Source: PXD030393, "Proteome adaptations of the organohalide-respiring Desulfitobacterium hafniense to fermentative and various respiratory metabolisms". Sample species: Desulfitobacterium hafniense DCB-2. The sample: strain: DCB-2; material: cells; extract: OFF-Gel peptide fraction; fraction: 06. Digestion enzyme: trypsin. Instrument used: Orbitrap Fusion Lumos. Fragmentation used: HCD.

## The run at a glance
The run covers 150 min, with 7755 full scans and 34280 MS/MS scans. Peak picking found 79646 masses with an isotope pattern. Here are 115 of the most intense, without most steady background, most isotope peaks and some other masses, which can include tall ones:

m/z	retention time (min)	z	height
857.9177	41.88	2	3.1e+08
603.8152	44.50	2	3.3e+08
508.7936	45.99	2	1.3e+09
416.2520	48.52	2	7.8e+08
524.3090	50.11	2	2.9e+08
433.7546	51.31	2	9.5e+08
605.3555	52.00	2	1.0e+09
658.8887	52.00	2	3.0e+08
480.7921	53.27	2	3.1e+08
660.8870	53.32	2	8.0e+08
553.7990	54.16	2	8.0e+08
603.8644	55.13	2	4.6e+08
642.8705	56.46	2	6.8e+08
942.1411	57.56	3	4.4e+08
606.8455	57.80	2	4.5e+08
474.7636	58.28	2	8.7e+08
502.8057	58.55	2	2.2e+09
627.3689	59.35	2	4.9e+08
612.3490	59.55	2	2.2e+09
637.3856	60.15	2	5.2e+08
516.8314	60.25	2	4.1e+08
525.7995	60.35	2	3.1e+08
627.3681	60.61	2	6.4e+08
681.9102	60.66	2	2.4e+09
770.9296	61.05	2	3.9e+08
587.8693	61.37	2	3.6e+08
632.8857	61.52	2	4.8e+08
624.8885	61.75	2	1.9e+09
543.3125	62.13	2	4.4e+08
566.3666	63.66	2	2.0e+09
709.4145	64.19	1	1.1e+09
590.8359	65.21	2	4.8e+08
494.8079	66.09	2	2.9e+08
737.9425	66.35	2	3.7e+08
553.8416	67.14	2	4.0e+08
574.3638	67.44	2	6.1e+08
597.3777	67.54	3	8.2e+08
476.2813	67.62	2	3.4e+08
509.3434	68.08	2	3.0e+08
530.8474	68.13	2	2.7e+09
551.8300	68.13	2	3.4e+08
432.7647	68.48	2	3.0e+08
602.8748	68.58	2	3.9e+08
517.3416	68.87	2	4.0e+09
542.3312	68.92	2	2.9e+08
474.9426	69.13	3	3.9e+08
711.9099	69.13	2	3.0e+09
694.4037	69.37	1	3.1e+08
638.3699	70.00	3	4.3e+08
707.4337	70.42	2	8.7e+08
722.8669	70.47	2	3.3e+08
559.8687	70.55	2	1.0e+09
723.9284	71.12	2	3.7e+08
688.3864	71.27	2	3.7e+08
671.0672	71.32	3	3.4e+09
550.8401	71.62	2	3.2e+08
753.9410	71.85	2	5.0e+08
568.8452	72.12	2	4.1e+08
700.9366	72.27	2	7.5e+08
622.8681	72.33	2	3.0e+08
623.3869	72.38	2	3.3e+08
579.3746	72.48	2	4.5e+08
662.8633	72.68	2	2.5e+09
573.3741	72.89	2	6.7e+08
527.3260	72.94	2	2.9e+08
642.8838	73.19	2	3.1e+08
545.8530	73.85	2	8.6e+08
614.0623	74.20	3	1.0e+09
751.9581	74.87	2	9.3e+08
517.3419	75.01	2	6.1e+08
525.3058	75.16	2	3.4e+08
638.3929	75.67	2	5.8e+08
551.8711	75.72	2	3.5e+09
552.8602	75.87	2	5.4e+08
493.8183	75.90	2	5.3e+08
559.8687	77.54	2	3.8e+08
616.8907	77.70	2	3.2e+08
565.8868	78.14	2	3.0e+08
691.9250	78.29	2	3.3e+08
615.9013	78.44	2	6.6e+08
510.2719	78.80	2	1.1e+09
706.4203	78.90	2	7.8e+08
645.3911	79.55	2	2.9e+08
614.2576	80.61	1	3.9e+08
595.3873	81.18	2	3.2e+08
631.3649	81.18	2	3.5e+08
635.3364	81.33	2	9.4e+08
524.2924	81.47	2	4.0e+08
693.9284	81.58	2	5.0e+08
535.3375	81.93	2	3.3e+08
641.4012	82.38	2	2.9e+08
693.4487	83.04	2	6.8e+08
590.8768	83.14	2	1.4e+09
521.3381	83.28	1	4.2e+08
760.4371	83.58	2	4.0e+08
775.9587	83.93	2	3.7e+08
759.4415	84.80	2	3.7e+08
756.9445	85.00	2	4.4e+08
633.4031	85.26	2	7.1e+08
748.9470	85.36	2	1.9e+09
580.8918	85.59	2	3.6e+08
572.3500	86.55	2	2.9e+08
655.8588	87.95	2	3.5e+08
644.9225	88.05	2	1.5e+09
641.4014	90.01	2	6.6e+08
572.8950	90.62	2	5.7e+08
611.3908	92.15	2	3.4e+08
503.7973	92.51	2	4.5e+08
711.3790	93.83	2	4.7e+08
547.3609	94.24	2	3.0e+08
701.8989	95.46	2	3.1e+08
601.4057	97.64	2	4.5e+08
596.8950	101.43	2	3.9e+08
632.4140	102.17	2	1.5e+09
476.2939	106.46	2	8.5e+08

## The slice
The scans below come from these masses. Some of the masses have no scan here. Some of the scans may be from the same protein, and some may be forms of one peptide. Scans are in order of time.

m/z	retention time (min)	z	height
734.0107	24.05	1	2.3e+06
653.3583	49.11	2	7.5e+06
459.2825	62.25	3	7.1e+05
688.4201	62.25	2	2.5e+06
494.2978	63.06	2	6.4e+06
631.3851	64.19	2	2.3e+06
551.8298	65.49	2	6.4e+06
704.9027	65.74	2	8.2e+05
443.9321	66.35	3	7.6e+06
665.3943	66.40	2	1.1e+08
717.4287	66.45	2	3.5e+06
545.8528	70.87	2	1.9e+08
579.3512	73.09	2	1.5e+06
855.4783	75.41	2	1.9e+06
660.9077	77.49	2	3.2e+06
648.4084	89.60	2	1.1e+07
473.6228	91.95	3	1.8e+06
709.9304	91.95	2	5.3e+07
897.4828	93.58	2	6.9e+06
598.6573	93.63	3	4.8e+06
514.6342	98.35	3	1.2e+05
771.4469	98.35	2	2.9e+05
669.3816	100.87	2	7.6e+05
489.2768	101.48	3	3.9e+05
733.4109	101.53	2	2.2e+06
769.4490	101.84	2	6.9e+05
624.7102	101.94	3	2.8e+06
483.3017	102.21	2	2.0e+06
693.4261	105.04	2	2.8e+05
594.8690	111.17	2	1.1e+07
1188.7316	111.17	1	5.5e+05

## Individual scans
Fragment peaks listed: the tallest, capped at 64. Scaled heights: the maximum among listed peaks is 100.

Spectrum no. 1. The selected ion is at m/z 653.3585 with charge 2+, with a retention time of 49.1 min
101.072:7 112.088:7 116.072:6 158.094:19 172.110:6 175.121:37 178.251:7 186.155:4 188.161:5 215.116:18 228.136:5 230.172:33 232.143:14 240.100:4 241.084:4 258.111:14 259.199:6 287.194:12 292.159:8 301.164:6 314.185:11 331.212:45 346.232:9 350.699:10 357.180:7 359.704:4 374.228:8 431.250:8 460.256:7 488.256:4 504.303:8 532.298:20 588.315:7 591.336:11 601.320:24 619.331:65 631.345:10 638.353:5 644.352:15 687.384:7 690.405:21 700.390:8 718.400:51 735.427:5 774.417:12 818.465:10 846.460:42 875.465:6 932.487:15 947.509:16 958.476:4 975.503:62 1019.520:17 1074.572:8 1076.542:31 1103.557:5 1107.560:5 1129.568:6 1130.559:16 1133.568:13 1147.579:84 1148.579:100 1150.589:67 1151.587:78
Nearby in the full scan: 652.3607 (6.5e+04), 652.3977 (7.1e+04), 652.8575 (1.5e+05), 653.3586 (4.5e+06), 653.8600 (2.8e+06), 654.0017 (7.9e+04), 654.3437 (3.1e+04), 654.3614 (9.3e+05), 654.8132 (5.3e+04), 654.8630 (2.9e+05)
What it could be:
1) (+229.16)-GSGTSVQEVGR | 99%
Source protein: Signal recognition particle protein (ffh, B8FRL7)
Fragment assignments: 101.072 [imm. Q], 112.088 [imm. R-NH3], 158.094 [y1-NH3], 175.121 [y1], 215.116 [y2-NH3], 228.136 [int. VQ], 230.172 [intact tag], 232.143 [y2], 240.100 [int. QE-H2O], 258.111 [int. QE], 259.199 [a1], 287.194 [b1], 314.185 [y3-NH3], 331.212 [y3], 346.232 [a2], 357.180 [int. VQE], 374.228 [b2], 431.250 [b3], 460.256 [y4], 504.303 [a4], 532.298 [b4], 588.315 [y5], 591.336 [a5], 601.320 [b5-H2O], 619.331 [b5], 644.352 [p-H2O^2], 687.384 [y6], 690.405 [a6], 700.390 [b6-H2O], 718.400 [b6], 774.417 [y7], 818.465 [a7], 846.460 [b7], 875.465 [y8], 932.487 [y9], 947.509 [a8], 958.476 [b8-NH3], 975.503 [b8], 1019.520 [y10], 1074.572 [b9]

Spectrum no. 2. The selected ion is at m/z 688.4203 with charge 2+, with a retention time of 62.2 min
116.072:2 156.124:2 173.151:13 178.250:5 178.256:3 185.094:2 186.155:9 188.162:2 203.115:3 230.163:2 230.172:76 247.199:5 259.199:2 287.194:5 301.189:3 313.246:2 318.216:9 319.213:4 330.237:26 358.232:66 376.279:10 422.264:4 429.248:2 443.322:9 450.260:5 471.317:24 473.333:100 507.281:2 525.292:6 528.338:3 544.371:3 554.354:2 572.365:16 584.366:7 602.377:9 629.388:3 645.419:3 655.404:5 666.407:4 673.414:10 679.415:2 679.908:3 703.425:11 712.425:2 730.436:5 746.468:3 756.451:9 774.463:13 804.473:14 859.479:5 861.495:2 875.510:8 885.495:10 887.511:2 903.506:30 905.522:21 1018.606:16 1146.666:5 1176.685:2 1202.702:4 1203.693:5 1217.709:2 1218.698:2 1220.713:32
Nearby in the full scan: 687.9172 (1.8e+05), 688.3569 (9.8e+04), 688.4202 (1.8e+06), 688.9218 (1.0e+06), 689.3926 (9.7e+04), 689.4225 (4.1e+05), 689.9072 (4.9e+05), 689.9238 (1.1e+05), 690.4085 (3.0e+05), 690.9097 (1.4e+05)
What it could be:
1) (+229.16)-QITTTEPK(+229.16) | 99%
Source protein: Stage IV sporulation protein A (Dhaf_3378, B8G2P6)
Fragment assignments: 230.172 [intact tag], 330.237 [a1], 358.232 [b1], 376.279 [y1], 443.322 [a2], 471.317 [b2], 473.333 [y2], 544.371 [a3], 554.354 [b3-H2O], 572.365 [b3], 584.366 [y3-H2O], 602.377 [y3], 645.419 [a4], 655.404 [b4-H2O], 673.414 [b4], 679.415 [p-H2O^2], 679.908 [p-NH3^2], 703.425 [y4], 746.468 [a5], 756.451 [b5-H2O], 774.463 [b5], 804.473 [y5], 875.510 [a6], 885.495 [b6-H2O], 887.511 [y6-H2O], 903.506 [b6], 905.522 [y6], 1018.606 [y7]

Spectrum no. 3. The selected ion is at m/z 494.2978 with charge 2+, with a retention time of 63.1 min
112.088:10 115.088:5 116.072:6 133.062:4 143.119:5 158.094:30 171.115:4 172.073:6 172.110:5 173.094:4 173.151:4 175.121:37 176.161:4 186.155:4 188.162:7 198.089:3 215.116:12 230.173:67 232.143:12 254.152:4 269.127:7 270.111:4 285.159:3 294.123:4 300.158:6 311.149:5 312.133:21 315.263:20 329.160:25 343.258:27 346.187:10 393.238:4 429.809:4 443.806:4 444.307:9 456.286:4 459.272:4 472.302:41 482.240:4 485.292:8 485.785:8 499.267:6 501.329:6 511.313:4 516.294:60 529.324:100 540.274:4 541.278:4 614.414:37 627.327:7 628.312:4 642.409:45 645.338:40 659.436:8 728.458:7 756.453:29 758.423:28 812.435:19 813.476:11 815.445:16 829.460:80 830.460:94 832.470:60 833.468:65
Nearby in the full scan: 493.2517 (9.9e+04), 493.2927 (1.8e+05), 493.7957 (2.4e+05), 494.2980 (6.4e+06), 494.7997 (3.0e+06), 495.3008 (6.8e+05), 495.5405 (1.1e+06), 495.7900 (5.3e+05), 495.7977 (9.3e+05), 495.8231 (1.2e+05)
What it could be:
1) (+229.16)-LEGINGR | 99%
Source protein: Valine--tRNA ligase (valS, B8FVG4)
Fragment assignments: 112.088 [imm. R-NH3], 143.119 [int. GI-CO], 158.094 [y1-NH3], 171.115 [int. GI], 172.073 [int. NG], 175.121 [y1], 215.116 [y2-NH3], 230.173 [intact tag], 232.143 [y2], 285.159 [int. GIN], 300.158 [int. EGI], 315.263 [a1], 329.160 [y3-NH3], 343.258 [b1], 346.187 [y3], 444.307 [a2], 459.272 [y4], 472.302 [b2], 485.292 [p-H2O^2], 485.785 [p-NH3^2], 499.267 [y5-NH3], 501.329 [a3], 511.313 [b3-H2O], 516.294 [y5], 529.324 [b3], 614.414 [a4], 627.327 [y6-H2O], 628.312 [y6-NH3], 642.409 [b4], 645.338 [y6], 728.458 [a5], 756.453 [b5], 813.476 [b6]

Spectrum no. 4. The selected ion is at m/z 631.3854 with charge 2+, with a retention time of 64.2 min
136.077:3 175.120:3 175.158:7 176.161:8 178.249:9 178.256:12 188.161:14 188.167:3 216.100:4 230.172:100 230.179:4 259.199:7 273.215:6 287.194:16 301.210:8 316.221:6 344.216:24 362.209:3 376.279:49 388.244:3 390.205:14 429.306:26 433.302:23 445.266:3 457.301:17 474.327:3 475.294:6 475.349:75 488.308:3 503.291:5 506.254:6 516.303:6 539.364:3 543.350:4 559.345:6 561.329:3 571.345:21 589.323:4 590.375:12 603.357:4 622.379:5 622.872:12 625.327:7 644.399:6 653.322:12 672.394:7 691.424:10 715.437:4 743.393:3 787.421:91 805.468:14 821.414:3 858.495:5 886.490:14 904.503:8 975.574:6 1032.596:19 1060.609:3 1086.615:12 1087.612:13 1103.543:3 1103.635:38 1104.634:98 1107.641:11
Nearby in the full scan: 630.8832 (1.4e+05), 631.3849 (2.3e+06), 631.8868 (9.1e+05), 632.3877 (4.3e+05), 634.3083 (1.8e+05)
What it could be:
1) (+229.16)-GGLNSIDK(+229.16) | 50%
Source protein: Polar amino acid ABC transporter, inner membrane subunit (Dhaf_1045, B8FZN1), if the peptide is right
Fragment assignments: 230.172 [intact tag], 259.199 [a1], 287.194 [b1], 316.221 [a2], 344.216 [b2], 376.279 [y1], 429.306 [a3], 457.301 [b3], 543.350 [a4], 571.345 [b4], 622.379 [p-H2O^2], 622.872 [p-NH3^2], 691.424 [y4], 805.468 [y5], 858.495 [a7], 886.490 [b7], 975.574 [y7]

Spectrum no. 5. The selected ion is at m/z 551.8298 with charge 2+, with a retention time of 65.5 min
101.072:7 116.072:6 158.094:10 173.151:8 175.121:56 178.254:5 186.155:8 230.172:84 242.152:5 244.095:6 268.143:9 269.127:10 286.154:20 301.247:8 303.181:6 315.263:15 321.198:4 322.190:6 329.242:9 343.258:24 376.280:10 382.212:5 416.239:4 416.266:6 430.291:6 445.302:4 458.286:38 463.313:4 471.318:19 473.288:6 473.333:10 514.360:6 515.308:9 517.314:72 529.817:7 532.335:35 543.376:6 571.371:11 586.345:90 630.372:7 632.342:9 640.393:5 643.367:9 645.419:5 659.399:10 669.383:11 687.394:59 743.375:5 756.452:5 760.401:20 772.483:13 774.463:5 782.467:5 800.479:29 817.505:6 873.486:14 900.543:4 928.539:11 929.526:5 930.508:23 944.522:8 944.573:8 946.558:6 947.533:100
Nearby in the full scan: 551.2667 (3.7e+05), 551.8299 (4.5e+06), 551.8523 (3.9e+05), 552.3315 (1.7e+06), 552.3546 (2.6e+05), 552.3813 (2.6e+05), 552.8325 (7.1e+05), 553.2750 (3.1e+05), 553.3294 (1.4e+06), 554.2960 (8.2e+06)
What it could be:
1) (+229.16)-LQDTLQR | 90%
2) (+229.16)-IQDTLQR | 10%
Mass alone cannot separate the I and L versions.
Source protein: Stage IV sporulation protein A (Dhaf_3378, B8G2P6)
Fragment assignments, assuming the first: 101.072 [imm. Q], 158.094 [y1-NH3], 175.121 [y1], 230.172 [intact tag], 242.152 [int. LQ], 244.095 [int. QD], 286.154 [y2-NH3], 303.181 [y2], 315.263 [a1], 343.258 [b1], 416.266 [y3], 471.318 [b2], 517.314 [y4], 586.345 [b3], 632.342 [y5], 659.399 [a4], 669.383 [b4-H2O], 687.394 [b4], 743.375 [y6-NH3], 760.401 [y6], 772.483 [a5], 782.467 [b5-H2O], 800.479 [b5], 900.543 [a6], 928.539 [b6]

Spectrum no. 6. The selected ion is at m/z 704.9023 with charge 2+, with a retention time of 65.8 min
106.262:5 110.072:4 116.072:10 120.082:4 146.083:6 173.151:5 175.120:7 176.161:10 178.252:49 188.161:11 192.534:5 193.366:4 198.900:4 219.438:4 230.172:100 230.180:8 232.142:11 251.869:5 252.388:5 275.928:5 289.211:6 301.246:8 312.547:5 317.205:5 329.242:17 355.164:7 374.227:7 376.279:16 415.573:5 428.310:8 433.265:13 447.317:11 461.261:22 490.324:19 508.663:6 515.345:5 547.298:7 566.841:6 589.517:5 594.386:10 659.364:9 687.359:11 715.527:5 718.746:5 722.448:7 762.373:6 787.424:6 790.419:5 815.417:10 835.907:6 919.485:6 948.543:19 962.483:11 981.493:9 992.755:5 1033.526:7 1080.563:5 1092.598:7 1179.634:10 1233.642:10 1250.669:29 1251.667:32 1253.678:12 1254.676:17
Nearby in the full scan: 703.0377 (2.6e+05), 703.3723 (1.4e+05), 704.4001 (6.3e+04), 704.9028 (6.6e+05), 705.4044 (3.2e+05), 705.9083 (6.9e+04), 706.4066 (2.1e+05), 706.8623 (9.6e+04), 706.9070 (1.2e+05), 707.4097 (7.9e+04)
What it could be:
1) (+229.16)-SGSPEQFAK(+229.16) | 99%
Source protein: CO dehydrogenase/acetyl-CoA synthase delta subunit, TIM barrel (Dhaf_2796, B8FXA1)
Fragment assignments: 120.082 [imm. F], 230.172 [intact tag], 289.211 [a1], 317.205 [b1], 355.164 [int. PEQ], 374.227 [b2], 376.279 [y1], 433.265 [a3], 447.317 [y2], 461.261 [b3], 594.386 [y3], 659.364 [a5], 687.359 [b5], 722.448 [y4], 787.424 [a6], 815.417 [b6], 948.543 [y6], 962.483 [b7], 1033.526 [b8], 1092.598 [y8]

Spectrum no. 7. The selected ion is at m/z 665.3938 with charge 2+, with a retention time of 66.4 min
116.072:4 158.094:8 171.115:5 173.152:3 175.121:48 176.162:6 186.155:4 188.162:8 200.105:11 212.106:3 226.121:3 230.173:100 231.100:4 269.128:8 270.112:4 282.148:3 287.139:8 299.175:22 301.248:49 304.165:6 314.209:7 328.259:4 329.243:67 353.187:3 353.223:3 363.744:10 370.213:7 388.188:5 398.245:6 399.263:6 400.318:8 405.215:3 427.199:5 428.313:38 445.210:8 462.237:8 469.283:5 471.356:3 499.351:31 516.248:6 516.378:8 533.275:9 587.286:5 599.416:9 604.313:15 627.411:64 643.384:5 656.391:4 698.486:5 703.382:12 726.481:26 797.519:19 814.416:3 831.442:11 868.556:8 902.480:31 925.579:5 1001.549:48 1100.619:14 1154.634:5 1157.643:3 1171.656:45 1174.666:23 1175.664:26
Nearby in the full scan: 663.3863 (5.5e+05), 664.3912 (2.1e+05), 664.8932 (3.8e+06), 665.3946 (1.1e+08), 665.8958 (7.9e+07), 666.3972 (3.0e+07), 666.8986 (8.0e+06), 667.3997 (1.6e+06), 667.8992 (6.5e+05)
What it could be:
1) (+229.16)-VVAQVAAGTER | 99%
Source protein: CO dehydrogenase/acetyl-CoA synthase delta subunit, TIM barrel (Dhaf_2796, B8FXA1)
Fragment assignments: 158.094 [y1-NH3], 171.115 [int. VA], 175.121 [y1], 200.105 [int. AQ], 230.173 [intact tag], 231.100 [int. TE], 287.139 [y2-NH3], 299.175 [int. VAQ], 301.248 [a1], 304.165 [y2], 329.243 [b1], 370.213 [int. AQVA], 388.188 [y3-NH3], 398.245 [int. VAQV], 400.318 [a2], 405.215 [y3], 428.313 [b2], 445.210 [y4-NH3], 462.237 [y4], 471.356 [a3], 499.351 [b3], 516.248 [y5-NH3], 533.275 [y5], 587.286 [y6-NH3], 599.416 [a4], 604.313 [y6], 627.411 [b4], 656.391 [p-H2O^2], 698.486 [a5], 703.382 [y7], 726.481 [b5], 797.519 [b6], 814.416 [y8-NH3], 831.442 [y8], 868.556 [b7], 902.480 [y9], 925.579 [b8], 1001.549 [y10]

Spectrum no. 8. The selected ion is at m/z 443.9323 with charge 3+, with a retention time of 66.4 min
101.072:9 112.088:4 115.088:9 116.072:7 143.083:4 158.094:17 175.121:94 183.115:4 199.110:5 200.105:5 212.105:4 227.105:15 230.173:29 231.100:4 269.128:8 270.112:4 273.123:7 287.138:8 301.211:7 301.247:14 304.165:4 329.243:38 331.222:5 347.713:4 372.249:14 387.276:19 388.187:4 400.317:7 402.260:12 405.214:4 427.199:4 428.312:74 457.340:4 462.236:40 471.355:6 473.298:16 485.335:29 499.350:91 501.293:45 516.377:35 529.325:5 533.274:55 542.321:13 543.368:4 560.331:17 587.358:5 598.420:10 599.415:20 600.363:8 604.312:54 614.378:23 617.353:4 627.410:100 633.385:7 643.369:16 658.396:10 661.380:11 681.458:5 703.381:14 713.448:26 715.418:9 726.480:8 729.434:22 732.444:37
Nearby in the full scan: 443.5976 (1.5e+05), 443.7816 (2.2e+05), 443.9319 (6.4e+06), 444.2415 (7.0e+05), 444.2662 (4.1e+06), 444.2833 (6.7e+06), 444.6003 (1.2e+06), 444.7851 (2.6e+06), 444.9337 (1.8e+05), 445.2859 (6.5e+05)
Same neutral mass as scan 7, in a different charge state and at about the same time. The peaks in common include that scan's b5, y1, y2, y3, y4, y5, y6 and y7.
What it could be:
1) (+229.16)-VVAQVAAGTER | 99%
Source protein: CO dehydrogenase/acetyl-CoA synthase delta subunit, TIM barrel (Dhaf_2796, B8FXA1)
Fragment assignments: 101.072 [imm. Q], 112.088 [imm. R-NH3], 115.088 [int. AA-CO], 143.083 [int. AA], 158.094 [y1-NH3], 175.121 [y1], 200.105 [int. AQ], 230.173 [intact tag], 231.100 [int. TE], 287.138 [y2-NH3], 301.247 [a1], 304.165 [y2], 329.243 [b1], 388.187 [y3-NH3], 400.317 [a2], 405.214 [y3], 428.312 [b2], 462.236 [y4], 471.355 [a3], 499.350 [b3], 533.274 [y5], 599.415 [a4], 604.312 [y6], 627.410 [b4], 703.381 [y7], 726.480 [b5]

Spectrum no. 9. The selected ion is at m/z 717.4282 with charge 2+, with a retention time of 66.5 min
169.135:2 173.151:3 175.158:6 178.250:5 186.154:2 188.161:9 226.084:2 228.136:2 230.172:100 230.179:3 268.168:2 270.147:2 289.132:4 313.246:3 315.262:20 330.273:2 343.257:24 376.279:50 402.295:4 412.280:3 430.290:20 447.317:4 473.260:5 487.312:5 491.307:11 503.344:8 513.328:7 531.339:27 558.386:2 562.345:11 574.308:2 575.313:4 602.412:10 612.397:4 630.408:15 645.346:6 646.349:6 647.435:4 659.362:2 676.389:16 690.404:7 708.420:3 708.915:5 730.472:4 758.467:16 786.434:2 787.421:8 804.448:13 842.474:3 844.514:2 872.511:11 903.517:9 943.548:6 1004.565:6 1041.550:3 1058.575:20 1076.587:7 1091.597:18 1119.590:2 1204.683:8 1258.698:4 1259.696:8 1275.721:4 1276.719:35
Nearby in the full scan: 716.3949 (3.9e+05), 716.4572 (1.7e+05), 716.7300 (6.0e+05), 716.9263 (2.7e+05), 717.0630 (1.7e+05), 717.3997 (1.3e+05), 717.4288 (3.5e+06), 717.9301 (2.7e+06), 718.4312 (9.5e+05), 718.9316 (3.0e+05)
What it could be:
1) (+229.16)-LSTVQNADK(+229.16) | 99%
Source protein: ABC transporter related (Dhaf_0340, B8G1N4)
Fragment assignments: 228.136 [int. VQ], 230.172 [intact tag], 315.262 [a1], 343.257 [b1], 376.279 [y1], 402.295 [a2], 412.280 [b2-H2O], 430.290 [b2], 491.307 [y2], 503.344 [a3], 513.328 [b3-H2O], 531.339 [b3], 562.345 [y3], 602.412 [a4], 612.397 [b4-H2O], 630.408 [b4], 659.362 [y4-NH3], 676.389 [y4], 708.420 [p-H2O^2], 708.915 [p-NH3^2], 730.472 [a5], 758.467 [b5], 786.434 [y5-H2O], 787.421 [y5-NH3], 804.448 [y5], 844.514 [a6], 872.511 [b6], 903.517 [y6], 943.548 [b7], 1004.565 [y7], 1041.550 [b8-NH3], 1058.575 [b8], 1091.597 [y8]

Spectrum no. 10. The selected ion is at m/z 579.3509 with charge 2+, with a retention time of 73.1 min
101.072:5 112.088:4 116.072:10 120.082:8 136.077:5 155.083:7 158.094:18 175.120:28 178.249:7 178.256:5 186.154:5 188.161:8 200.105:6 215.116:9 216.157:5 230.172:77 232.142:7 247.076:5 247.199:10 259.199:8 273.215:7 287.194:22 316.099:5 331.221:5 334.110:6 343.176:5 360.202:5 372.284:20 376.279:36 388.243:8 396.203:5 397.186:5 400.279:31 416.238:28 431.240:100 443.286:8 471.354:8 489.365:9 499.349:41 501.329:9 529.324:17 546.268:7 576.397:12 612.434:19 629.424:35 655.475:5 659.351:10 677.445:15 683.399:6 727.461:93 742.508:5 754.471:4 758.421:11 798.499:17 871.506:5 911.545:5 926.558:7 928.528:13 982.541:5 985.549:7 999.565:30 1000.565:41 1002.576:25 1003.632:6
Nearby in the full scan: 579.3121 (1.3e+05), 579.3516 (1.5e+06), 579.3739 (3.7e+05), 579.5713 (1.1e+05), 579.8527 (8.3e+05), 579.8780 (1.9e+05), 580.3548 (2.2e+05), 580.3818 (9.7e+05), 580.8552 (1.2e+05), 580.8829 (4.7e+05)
What it could be:
1) (+229.16)-GLVLDAQGR | 99%
Source protein: Valine--tRNA ligase (valS, B8FVG4)
Fragment assignments: 101.072 [imm. Q], 112.088 [imm. R-NH3], 158.094 [y1-NH3], 175.120 [y1], 200.105 [int. AQ], 215.116 [y2-NH3], 230.172 [intact tag], 232.142 [y2], 259.199 [a1], 287.194 [b1], 343.176 [y3-NH3], 360.202 [y3], 372.284 [a2], 400.279 [b2], 431.240 [y4], 471.354 [a3], 499.349 [b3], 546.268 [y5], 612.434 [b4], 659.351 [y6], 727.461 [b5], 758.421 [y7], 798.499 [b6], 871.506 [y8], 926.558 [b7]

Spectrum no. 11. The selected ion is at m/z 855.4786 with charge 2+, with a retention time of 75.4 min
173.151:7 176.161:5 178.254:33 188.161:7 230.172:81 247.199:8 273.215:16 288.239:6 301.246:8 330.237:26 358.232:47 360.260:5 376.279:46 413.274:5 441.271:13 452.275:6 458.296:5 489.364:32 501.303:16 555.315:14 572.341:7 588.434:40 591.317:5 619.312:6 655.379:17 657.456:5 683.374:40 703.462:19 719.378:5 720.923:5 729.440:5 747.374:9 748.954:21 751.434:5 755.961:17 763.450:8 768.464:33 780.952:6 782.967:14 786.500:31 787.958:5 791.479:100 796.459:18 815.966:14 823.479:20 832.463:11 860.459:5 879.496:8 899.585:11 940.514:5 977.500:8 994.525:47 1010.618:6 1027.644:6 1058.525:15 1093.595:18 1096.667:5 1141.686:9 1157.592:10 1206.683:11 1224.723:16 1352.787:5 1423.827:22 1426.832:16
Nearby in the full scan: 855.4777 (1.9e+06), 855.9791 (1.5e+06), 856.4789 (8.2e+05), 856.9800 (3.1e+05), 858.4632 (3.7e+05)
What it could be:
1) (+229.16)-QM(+15.99)NQIM(+15.99)DVIK(+229.16) | 99%
Source protein: Valine--tRNA ligase (valS, B8FVG4)
Fragment assignments: 230.172 [intact tag], 330.237 [a1], 358.232 [b1], 376.279 [y1], 441.271 [b2-CH4SO], 489.364 [y2], 555.315 [b3-CH4SO], 588.434 [y3], 591.317 [a3], 619.312 [b3], 683.374 [b4-CH4SO], 703.462 [y4], 719.378 [a4], 747.374 [b4], 786.500 [y5-CH4SO], 796.459 [b5-CH4SO], 823.479 [p-CH4SO^2], 832.463 [a5], 860.459 [b5], 899.585 [y6-CH4SO], 1027.644 [y7-CH4SO], 1058.525 [b7-CH4SO], 1141.686 [y8-CH4SO], 1157.592 [b8-CH4SO]

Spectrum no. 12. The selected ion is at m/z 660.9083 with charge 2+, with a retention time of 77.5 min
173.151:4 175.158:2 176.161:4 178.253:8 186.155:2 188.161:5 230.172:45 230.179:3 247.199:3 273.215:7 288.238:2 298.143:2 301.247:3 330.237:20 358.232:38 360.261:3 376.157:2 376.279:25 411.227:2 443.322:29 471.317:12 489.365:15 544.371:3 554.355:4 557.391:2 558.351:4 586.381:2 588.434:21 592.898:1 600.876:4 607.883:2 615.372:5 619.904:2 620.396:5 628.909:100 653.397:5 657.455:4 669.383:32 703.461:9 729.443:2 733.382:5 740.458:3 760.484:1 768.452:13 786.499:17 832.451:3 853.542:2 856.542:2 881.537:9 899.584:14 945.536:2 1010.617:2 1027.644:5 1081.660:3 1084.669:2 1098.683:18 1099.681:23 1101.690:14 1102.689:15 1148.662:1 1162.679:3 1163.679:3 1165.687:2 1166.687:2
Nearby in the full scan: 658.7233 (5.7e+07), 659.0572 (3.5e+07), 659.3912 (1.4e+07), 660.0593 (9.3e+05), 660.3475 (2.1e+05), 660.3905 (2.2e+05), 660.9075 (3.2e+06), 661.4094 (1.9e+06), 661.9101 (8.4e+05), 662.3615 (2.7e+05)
Relative to scan 11, this peptide measures about 389.14 Da lighter. Recurring here: that scan's b1, y1, y2, y3 and y4. Shifted by that mass: that scan's b5 to 471.317 (b2 here).
What it could be:
1) (+229.16)-QIM(+15.99)DVIK(+229.16) | 99%
Source protein: Valine--tRNA ligase (valS, B8FVG4)
Fragment assignments: 230.172 [intact tag], 330.237 [a1], 358.232 [b1], 376.157 [int. IM(+15.99)D], 376.279 [y1], 443.322 [a2], 471.317 [b2], 489.365 [y2], 554.355 [b3-CH4SO], 588.434 [y3], 628.909 [p-CH4SO^2], 669.383 [b4-CH4SO], 703.461 [y4], 733.382 [b4], 768.452 [b5-CH4SO], 786.499 [y5-CH4SO], 832.451 [b5], 881.537 [b6-CH4SO], 899.584 [y6-CH4SO], 945.536 [b6]

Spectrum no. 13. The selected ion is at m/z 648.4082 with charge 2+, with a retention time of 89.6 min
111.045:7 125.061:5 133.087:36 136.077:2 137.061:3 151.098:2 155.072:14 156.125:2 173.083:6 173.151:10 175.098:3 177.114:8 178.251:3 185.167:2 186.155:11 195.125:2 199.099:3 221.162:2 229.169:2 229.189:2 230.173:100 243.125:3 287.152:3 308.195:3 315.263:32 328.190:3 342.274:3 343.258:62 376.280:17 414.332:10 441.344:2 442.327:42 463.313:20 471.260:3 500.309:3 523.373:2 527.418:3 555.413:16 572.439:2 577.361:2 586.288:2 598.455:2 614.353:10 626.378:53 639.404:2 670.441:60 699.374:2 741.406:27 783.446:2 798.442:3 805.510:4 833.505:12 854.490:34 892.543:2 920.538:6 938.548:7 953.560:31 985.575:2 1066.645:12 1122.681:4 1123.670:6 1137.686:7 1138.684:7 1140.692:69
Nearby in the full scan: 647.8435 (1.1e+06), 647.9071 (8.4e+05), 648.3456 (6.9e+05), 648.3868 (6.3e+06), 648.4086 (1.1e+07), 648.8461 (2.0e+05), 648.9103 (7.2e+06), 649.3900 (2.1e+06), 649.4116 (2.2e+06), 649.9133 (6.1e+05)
What it could be:
1) (+229.16)-LVLDYSK(+229.16) | 99%
Source protein: Stage IV sporulation protein A (Dhaf_3378, B8G2P6)
Fragment assignments: 136.077 [imm. Y], 230.173 [intact tag], 315.263 [a1], 328.190 [int. VLD], 343.258 [b1], 376.280 [y1], 414.332 [a2], 442.327 [b2], 463.313 [y2], 527.418 [a3], 555.413 [b3], 626.378 [y3], 639.404 [p-H2O^2], 670.441 [b4], 741.406 [y4], 805.510 [a5], 833.505 [b5], 854.490 [y5], 892.543 [a6], 920.538 [b6], 953.560 [y6]

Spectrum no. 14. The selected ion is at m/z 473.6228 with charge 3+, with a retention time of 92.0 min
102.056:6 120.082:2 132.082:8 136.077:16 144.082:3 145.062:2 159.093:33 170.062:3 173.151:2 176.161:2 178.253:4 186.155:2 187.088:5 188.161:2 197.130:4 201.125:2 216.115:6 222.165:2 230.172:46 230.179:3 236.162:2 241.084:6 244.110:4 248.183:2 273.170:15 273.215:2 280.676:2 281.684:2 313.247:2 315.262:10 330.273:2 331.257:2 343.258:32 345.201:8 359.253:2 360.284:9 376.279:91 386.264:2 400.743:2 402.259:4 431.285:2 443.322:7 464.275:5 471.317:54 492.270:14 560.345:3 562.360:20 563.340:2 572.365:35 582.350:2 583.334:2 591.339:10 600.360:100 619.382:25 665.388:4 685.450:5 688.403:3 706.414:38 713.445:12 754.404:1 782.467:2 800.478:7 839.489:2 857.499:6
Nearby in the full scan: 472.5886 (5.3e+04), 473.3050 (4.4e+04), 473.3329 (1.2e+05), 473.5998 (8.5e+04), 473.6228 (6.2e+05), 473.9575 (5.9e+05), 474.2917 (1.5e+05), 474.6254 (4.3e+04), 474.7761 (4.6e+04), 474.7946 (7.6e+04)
What it could be:
1) (+229.16)-LQEISGWK(+229.16) | 99%
Source protein: CO dehydrogenase/acetyl-CoA synthase delta subunit, TIM barrel (Dhaf_2796, B8FXA1)
Fragment assignments: 102.056 [imm. E], 145.062 [int. SG], 159.093 [imm. W], 201.125 [int. IS], 216.115 [int. GW-CO], 230.172 [intact tag], 244.110 [int. GW], 273.170 [y2-NH3^2], 281.684 [y2^2], 315.262 [a1], 343.258 [b1], 345.201 [y4-NH3^2], 359.253 [y1-NH3], 376.279 [y1], 443.322 [a2], 471.317 [b2], 562.360 [y2], 572.365 [a3], 582.350 [b3-H2O], 583.334 [b3-NH3], 600.360 [b3], 619.382 [y3], 685.450 [a4], 688.403 [y4-H2O], 706.414 [y4], 713.445 [b4], 782.467 [b5-H2O], 800.478 [b5], 839.489 [b6-H2O], 857.499 [b6]

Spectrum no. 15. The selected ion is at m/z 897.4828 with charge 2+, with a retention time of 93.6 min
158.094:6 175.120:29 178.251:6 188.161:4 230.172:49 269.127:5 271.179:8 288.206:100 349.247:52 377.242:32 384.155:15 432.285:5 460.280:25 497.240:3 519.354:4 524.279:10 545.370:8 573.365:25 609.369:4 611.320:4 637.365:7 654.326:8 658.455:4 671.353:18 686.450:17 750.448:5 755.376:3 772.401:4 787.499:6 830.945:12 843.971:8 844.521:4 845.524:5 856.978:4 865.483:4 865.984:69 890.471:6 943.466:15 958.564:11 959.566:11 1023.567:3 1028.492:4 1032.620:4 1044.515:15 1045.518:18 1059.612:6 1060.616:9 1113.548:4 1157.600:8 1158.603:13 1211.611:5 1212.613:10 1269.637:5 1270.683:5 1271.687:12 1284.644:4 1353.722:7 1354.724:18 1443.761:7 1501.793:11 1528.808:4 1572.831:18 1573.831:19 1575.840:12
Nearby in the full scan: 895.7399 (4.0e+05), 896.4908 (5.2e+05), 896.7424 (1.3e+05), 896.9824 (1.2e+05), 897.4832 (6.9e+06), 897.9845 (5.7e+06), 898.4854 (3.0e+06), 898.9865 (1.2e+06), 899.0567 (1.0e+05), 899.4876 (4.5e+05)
What it could be:
1) (+229.16)-FM(+15.99)LITGNTPGNDLR | 99%
Source protein: Valine--tRNA ligase (valS, B8FVG4)
Fragment assignments: 158.094 [y1-NH3], 175.120 [y1], 230.172 [intact tag], 269.127 [int. PGN], 271.179 [y2-NH3], 288.206 [y2], 349.247 [a1], 377.242 [b1], 384.155 [int. PGND], 460.280 [b2-CH4SO], 497.240 [int. PGNDL], 524.279 [b2], 573.365 [b3-CH4SO], 609.369 [a3], 637.365 [b3], 654.326 [y6-NH3], 671.353 [y6], 686.450 [b4-CH4SO], 750.448 [b4], 755.376 [y7-NH3], 772.401 [y7], 787.499 [b5-CH4SO], 844.521 [b6-CH4SO], 865.483 [p-CH4SO^2], 943.466 [y9], 958.564 [b7-CH4SO], 959.566 [b7-CH4SO+i], 1044.515 [y10], 1045.518 [y10+i], 1059.612 [b8-CH4SO], 1157.600 [y11], 1270.683 [y12], 1353.722 [y13-CH4SO]

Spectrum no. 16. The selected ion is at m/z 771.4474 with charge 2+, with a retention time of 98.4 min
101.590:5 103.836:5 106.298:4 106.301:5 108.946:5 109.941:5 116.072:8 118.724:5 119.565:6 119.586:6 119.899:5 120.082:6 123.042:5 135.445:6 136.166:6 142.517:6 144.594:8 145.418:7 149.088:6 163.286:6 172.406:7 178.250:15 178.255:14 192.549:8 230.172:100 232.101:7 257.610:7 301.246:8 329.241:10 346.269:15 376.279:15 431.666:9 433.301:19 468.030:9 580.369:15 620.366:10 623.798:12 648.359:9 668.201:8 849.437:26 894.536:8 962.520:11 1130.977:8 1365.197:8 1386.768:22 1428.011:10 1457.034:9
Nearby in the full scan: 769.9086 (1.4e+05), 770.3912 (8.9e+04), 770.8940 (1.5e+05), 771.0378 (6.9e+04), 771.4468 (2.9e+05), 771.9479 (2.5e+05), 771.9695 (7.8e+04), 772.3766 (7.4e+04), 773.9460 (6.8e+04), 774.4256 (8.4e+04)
What it could be:
1) (+229.16)-VW(+3.99)ESNIFGK(+229.16) | 90%
Source protein: Stage IV sporulation protein A (Dhaf_3378, B8G2P6)
Fragment assignments: 120.082 [imm. F], 230.172 [intact tag], 301.246 [a1], 329.241 [b1], 376.279 [y1], 433.301 [y2], 580.369 [y3], 620.366 [a3], 648.359 [b3], 849.437 [b5], 894.536 [y6], 962.520 [b6]

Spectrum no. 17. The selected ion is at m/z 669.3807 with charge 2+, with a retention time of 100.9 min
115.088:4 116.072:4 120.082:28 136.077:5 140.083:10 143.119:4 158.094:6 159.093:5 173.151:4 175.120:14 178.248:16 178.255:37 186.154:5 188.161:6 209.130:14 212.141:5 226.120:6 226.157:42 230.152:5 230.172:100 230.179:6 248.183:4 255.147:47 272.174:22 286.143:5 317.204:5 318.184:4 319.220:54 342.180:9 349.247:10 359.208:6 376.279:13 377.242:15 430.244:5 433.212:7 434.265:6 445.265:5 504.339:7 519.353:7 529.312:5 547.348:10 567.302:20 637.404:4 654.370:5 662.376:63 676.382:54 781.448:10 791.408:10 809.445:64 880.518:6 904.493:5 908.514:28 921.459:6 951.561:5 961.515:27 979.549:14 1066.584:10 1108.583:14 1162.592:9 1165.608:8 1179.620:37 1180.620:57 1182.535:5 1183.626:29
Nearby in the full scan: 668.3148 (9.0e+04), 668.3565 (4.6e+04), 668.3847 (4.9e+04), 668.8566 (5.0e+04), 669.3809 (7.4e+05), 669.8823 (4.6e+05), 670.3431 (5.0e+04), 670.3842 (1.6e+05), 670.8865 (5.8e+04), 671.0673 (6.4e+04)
What it could be:
1) (+229.16)-FGLDFVASPR | 99%
Source protein: NADH ubiquinone oxidoreductase 20 kDa subunit (Dhaf_4283, B8FUL8)
Fragment assignments: 120.082 [imm. F], 158.094 [y1-NH3], 175.120 [y1], 230.172 [intact tag], 255.147 [y2-NH3], 272.174 [y2], 286.143 [int. GLD], 318.184 [int. FVA], 342.180 [y3-NH3], 349.247 [a1], 359.208 [y3], 377.242 [b1], 430.244 [y4], 433.212 [int. GLDF], 434.265 [b2], 519.353 [a3], 529.312 [y5], 547.348 [b3], 662.376 [b4], 676.382 [y6], 781.448 [a5], 791.408 [y7], 809.445 [b5], 880.518 [a6], 904.493 [y8], 908.514 [b6], 951.561 [a7], 961.515 [y9], 979.549 [b7], 1066.584 [b8]

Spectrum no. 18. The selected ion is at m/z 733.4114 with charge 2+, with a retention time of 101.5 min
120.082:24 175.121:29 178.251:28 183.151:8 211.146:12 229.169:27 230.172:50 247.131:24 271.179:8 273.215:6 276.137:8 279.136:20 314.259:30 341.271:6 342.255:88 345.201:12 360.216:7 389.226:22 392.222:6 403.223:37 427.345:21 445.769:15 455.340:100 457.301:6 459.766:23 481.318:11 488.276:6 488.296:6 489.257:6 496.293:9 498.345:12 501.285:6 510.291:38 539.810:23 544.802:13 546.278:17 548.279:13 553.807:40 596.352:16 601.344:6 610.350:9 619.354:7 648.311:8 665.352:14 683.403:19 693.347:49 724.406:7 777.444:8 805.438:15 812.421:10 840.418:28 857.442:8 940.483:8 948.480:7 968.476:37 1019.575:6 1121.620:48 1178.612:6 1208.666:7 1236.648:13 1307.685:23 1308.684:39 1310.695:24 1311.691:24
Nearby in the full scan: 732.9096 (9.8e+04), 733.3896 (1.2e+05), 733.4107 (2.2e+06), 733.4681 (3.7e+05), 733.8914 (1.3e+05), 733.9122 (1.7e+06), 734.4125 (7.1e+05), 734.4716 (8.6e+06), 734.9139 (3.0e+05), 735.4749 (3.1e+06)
What it could be:
1) (+229.16)-DGSGFFQPLLR | 99%
Source protein: Succinate dehydrogenase (Dhaf_0773, B8FWV1)
Fragment assignments: 120.082 [imm. F], 175.121 [y1], 230.172 [intact tag], 271.179 [y2-NH3], 345.201 [b1], 481.318 [y4-NH3], 489.257 [b3], 498.345 [y4], 546.278 [b4], 665.352 [a5], 693.347 [b5], 724.406 [p-H2O^2], 812.421 [a6], 840.418 [b6], 940.483 [a7], 968.476 [b7], 1121.620 [y10], 1178.612 [b9]

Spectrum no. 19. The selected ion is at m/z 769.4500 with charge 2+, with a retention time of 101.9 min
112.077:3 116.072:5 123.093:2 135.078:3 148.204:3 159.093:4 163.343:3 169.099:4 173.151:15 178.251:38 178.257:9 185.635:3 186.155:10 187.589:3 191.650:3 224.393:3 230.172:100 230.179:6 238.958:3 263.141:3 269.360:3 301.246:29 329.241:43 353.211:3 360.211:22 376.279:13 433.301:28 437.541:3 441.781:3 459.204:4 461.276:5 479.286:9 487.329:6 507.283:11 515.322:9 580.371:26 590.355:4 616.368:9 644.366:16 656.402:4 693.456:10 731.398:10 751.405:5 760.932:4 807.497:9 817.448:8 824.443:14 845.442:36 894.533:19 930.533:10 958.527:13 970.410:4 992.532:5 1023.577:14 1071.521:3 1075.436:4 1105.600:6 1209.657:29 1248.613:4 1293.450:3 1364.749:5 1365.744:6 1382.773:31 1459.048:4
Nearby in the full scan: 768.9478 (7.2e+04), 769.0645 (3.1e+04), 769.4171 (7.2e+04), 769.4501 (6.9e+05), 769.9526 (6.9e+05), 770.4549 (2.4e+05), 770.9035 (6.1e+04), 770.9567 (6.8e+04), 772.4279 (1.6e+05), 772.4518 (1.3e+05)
Against scan 16, the neutral mass is about 3.99 Da lighter. The peaks in common include scan 16's b1, y1, y2, y3 and y6. Shifted by that mass: scan 16's b3 to 644.366, b5 to 845.442, b6 to 958.527.
What it could be:
1) (+229.16)-VWESNIFGK(+229.16) | 99%
Source protein: Stage IV sporulation protein A (Dhaf_3378, B8G2P6)
Fragment assignments: 159.093 [imm. W], 230.172 [intact tag], 301.246 [a1], 329.241 [b1], 376.279 [y1], 433.301 [y2], 487.329 [a2], 515.322 [b2], 580.371 [y3], 616.368 [a3], 644.366 [b3], 693.456 [y4], 731.398 [b4], 760.932 [p-NH3^2], 807.497 [y5], 817.448 [a5], 845.442 [b5], 894.533 [y6], 930.533 [a6], 958.527 [b6], 1023.577 [y7], 1105.600 [b7], 1209.657 [y8]

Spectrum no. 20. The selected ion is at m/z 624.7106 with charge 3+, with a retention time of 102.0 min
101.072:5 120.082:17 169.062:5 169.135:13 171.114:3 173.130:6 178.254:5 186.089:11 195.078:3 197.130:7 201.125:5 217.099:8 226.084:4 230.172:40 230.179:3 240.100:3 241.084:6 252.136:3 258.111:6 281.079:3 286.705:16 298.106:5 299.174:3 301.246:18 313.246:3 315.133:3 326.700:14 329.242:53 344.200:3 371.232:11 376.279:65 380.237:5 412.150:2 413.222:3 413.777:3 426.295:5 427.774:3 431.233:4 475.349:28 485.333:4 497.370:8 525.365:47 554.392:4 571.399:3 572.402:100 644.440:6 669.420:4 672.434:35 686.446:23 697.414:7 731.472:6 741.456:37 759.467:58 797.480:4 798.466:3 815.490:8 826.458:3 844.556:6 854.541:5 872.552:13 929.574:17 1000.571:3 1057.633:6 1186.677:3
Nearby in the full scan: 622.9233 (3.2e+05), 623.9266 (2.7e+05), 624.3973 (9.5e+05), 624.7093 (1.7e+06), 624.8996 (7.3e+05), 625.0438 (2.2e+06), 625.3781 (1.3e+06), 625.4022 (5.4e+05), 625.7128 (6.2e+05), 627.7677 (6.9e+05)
What it could be:
1) (+229.16)-VPVFSLGQENPVK(+229.16) | 99%
Source protein: Signal recognition particle protein (ffh, B8FRL7)
Fragment assignments: 101.072 [imm. Q], 120.082 [imm. F], 169.135 [int. PV-CO], 171.114 [int. LG], 173.130 [int. SL-CO], 186.089 [int. GQ], 197.130 [int. PV], 201.125 [int. SL], 230.172 [intact tag], 240.100 [int. QE-H2O], 258.111 [int. QE], 286.705 [y3^2], 299.174 [int. LGQ], 301.246 [a1], 315.133 [int. GQE], 329.242 [b1], 344.200 [int. PVF], 376.279 [y1], 426.295 [b2], 431.233 [int. PVFS], 475.349 [y2], 497.370 [a3], 525.365 [b3], 554.392 [y3-H2O], 572.402 [y3], 644.440 [a4], 669.420 [y4-NH3], 672.434 [b4], 686.446 [y4], 731.472 [a5], 741.456 [b5-H2O], 759.467 [b5], 797.480 [y5-H2O], 798.466 [y5-NH3], 815.490 [y5], 844.556 [a6], 854.541 [b6-H2O], 872.552 [b6], 929.574 [b7], 1000.571 [y7], 1057.633 [b8], 1186.677 [b9]

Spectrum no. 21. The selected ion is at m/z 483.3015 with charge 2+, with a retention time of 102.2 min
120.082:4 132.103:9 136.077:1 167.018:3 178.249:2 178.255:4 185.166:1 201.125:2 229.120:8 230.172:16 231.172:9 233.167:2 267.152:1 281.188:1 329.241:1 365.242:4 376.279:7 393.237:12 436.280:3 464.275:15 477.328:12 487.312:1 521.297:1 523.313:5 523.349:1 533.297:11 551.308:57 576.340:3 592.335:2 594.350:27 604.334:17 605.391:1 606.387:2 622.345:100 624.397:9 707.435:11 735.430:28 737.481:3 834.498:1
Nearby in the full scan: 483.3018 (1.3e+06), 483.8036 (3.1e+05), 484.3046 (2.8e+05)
What it could be:
1) (+229.16)-YASAIVL | 99%
Source protein: CO dehydrogenase/acetyl-CoA synthase delta subunit, TIM barrel (Dhaf_2796, B8FXA1)
Fragment assignments: 132.103 [y1], 136.077 [imm. Y], 230.172 [intact tag], 231.172 [y2], 365.242 [a1], 393.237 [b1], 436.280 [a2], 464.275 [b2], 523.313 [a3], 533.297 [b3-H2O], 551.308 [b3], 594.350 [a4], 604.334 [b4-H2O], 622.345 [b4], 707.435 [a5], 735.430 [b5], 834.498 [b6]

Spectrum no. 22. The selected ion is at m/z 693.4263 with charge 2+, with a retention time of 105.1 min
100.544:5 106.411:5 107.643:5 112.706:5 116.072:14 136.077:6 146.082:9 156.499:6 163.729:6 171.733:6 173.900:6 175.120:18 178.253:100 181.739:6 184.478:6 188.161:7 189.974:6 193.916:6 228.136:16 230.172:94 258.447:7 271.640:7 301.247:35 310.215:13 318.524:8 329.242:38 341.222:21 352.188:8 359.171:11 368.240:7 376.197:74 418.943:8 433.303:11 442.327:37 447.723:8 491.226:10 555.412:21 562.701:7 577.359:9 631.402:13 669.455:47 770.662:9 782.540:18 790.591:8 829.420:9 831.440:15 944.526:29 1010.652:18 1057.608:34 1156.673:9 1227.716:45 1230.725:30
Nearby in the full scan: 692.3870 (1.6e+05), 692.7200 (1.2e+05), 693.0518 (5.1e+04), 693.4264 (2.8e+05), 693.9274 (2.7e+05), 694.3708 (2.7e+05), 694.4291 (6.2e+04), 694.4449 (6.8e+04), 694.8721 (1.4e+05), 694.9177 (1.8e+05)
What it could be:
1) (+229.16)-VILNIIDNSR | 99%
Source protein: histidine kinase (Dhaf_2920, B8FYM0)
Fragment assignments: 175.120 [y1], 228.136 [int. LN], 230.172 [intact tag], 301.247 [a1], 329.242 [b1], 341.222 [int. ILN], 359.171 [y3-NH3], 376.197 [y3], 442.327 [b2], 491.226 [y4], 555.412 [b3], 669.455 [b4], 782.540 [b5], 831.440 [y7], 944.526 [y8], 1010.652 [b7], 1057.608 [y9]

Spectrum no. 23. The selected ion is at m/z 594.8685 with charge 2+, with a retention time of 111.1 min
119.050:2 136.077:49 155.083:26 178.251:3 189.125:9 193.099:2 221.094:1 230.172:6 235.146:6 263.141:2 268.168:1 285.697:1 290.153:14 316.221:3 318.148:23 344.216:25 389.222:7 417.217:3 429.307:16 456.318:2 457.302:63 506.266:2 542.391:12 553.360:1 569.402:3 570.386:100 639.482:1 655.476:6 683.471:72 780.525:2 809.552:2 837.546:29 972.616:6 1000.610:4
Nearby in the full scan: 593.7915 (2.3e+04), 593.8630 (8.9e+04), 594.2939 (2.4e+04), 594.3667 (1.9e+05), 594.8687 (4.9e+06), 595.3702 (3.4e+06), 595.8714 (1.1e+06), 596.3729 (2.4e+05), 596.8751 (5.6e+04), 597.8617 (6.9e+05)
What it could be:
1) (+229.16)-NLIIPGYVA | 99%
Source protein: CO dehydrogenase/acetyl-CoA synthase delta subunit, TIM barrel (Dhaf_2796, B8FXA1)
Fragment assignments: 136.077 [imm. Y], 155.083 [int. PG], 189.125 [y2], 193.099 [int. GY-CO], 221.094 [int. GY], 230.172 [intact tag], 235.146 [int. YV-CO], 263.141 [int. YV], 268.168 [int. IPG], 316.221 [a1], 318.148 [int. PGY], 344.216 [b1], 417.217 [int. PGYV], 429.307 [a2], 457.302 [b2], 506.266 [y5], 542.391 [a3], 553.360 [b3-NH3], 570.386 [b3], 655.476 [a4], 683.471 [b4], 780.525 [b5], 809.552 [a6], 837.546 [b6], 972.616 [a7], 1000.610 [b7]

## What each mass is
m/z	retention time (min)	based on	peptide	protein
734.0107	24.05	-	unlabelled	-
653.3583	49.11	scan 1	(+229.16)-GSGTSVQEVGR	ffh
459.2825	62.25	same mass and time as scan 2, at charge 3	(+229.16)-QITTTEPK(+229.16)	Stage IV sporulation protein A (B8G2P6)
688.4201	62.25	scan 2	(+229.16)-QITTTEPK(+229.16)	Stage IV sporulation protein A (B8G2P6)
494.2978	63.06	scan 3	(+229.16)-LEGINGR	valS
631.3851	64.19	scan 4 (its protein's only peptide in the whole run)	(+229.16)-GGLNSIDK(+229.16) (only a guess)	Polar amino acid ABC transporter, inner membrane subunit (B8FZN1), if the peptide is right (rests on one peptide)
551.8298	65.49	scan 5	(+229.16)-LQDTLQR	Stage IV sporulation protein A (B8G2P6)
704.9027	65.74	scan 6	(+229.16)-SGSPEQFAK(+229.16)	CO dehydrogenase/acetyl-CoA synthase delta subunit, TIM barrel (B8FXA1)
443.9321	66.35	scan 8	(+229.16)-VVAQVAAGTER	CO dehydrogenase/acetyl-CoA synthase delta subunit, TIM barrel (B8FXA1)
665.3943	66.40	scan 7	(+229.16)-VVAQVAAGTER	CO dehydrogenase/acetyl-CoA synthase delta subunit, TIM barrel (B8FXA1)
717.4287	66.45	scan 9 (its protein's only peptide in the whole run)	(+229.16)-LSTVQNADK(+229.16)	ABC transporter related (B8G1N4) (rests on one peptide)
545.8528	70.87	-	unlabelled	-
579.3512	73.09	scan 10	(+229.16)-GLVLDAQGR	valS
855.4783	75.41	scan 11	(+229.16)-QM(+15.99)NQIM(+15.99)DVIK(+229.16)	valS
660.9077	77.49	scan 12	(+229.16)-QIM(+15.99)DVIK(+229.16)	valS
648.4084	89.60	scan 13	(+229.16)-LVLDYSK(+229.16)	Stage IV sporulation protein A (B8G2P6)
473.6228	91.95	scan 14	(+229.16)-LQEISGWK(+229.16)	CO dehydrogenase/acetyl-CoA synthase delta subunit, TIM barrel (B8FXA1)
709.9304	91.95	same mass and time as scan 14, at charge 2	(+229.16)-LQEISGWK(+229.16)	CO dehydrogenase/acetyl-CoA synthase delta subunit, TIM barrel (B8FXA1)
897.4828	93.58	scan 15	(+229.16)-FM(+15.99)LITGNTPGNDLR	valS
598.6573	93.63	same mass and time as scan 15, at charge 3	(+229.16)-FM(+15.99)LITGNTPGNDLR	valS
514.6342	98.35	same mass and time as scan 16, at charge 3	(+229.16)-VW(+3.99)ESNIFGK(+229.16)	Stage IV sporulation protein A (B8G2P6)
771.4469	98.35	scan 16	(+229.16)-VW(+3.99)ESNIFGK(+229.16)	Stage IV sporulation protein A (B8G2P6)
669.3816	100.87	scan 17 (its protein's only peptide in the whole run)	(+229.16)-FGLDFVASPR	NADH ubiquinone oxidoreductase 20 kDa subunit (B8FUL8) (rests on one peptide)
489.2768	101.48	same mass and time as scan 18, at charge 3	(+229.16)-DGSGFFQPLLR	Succinate dehydrogenase (B8FWV1)
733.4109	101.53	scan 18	(+229.16)-DGSGFFQPLLR	Succinate dehydrogenase (B8FWV1)
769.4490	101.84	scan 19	(+229.16)-VWESNIFGK(+229.16)	Stage IV sporulation protein A (B8G2P6)
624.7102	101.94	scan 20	(+229.16)-VPVFSLGQENPVK(+229.16)	ffh
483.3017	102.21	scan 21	(+229.16)-YASAIVL	CO dehydrogenase/acetyl-CoA synthase delta subunit, TIM barrel (B8FXA1)
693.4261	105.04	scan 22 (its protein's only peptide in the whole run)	(+229.16)-VILNIIDNSR	histidine kinase (B8FYM0) (rests on one peptide)
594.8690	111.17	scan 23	(+229.16)-NLIIPGYVA	CO dehydrogenase/acetyl-CoA synthase delta subunit, TIM barrel (B8FXA1)
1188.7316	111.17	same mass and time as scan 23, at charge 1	(+229.16)-NLIIPGYVA	CO dehydrogenase/acetyl-CoA synthase delta subunit, TIM barrel (B8FXA1)

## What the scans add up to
- Scans 1 and 20: 2 peptides of Signal recognition particle protein (ffh, B8FRL7). These scans cover residues 156-168 and 400-410 of its 453 residues.
- Scans 2, 5, 13, 16 and 19: 4 peptides of Stage IV sporulation protein A (Dhaf_3378, B8G2P6). These scans cover residues 67-74, 341-347, 441-449 and 474-480 of its 494 residues.
- Scans 3, 10, 11, 12 and 15: 5 peptides of Valine--tRNA ligase (valS, B8FVG4). These scans cover residues 518-526, 552-565, 725-734 and 861-867 of its 881 residues.
- Scans 6, 7, 8, 14, 21 and 23: 5 peptides of CO dehydrogenase/acetyl-CoA synthase delta subunit, TIM barrel (Dhaf_2796, B8FXA1). These scans cover residues 134-153, 284-290, 401-409 and 415-422 of its 440 residues.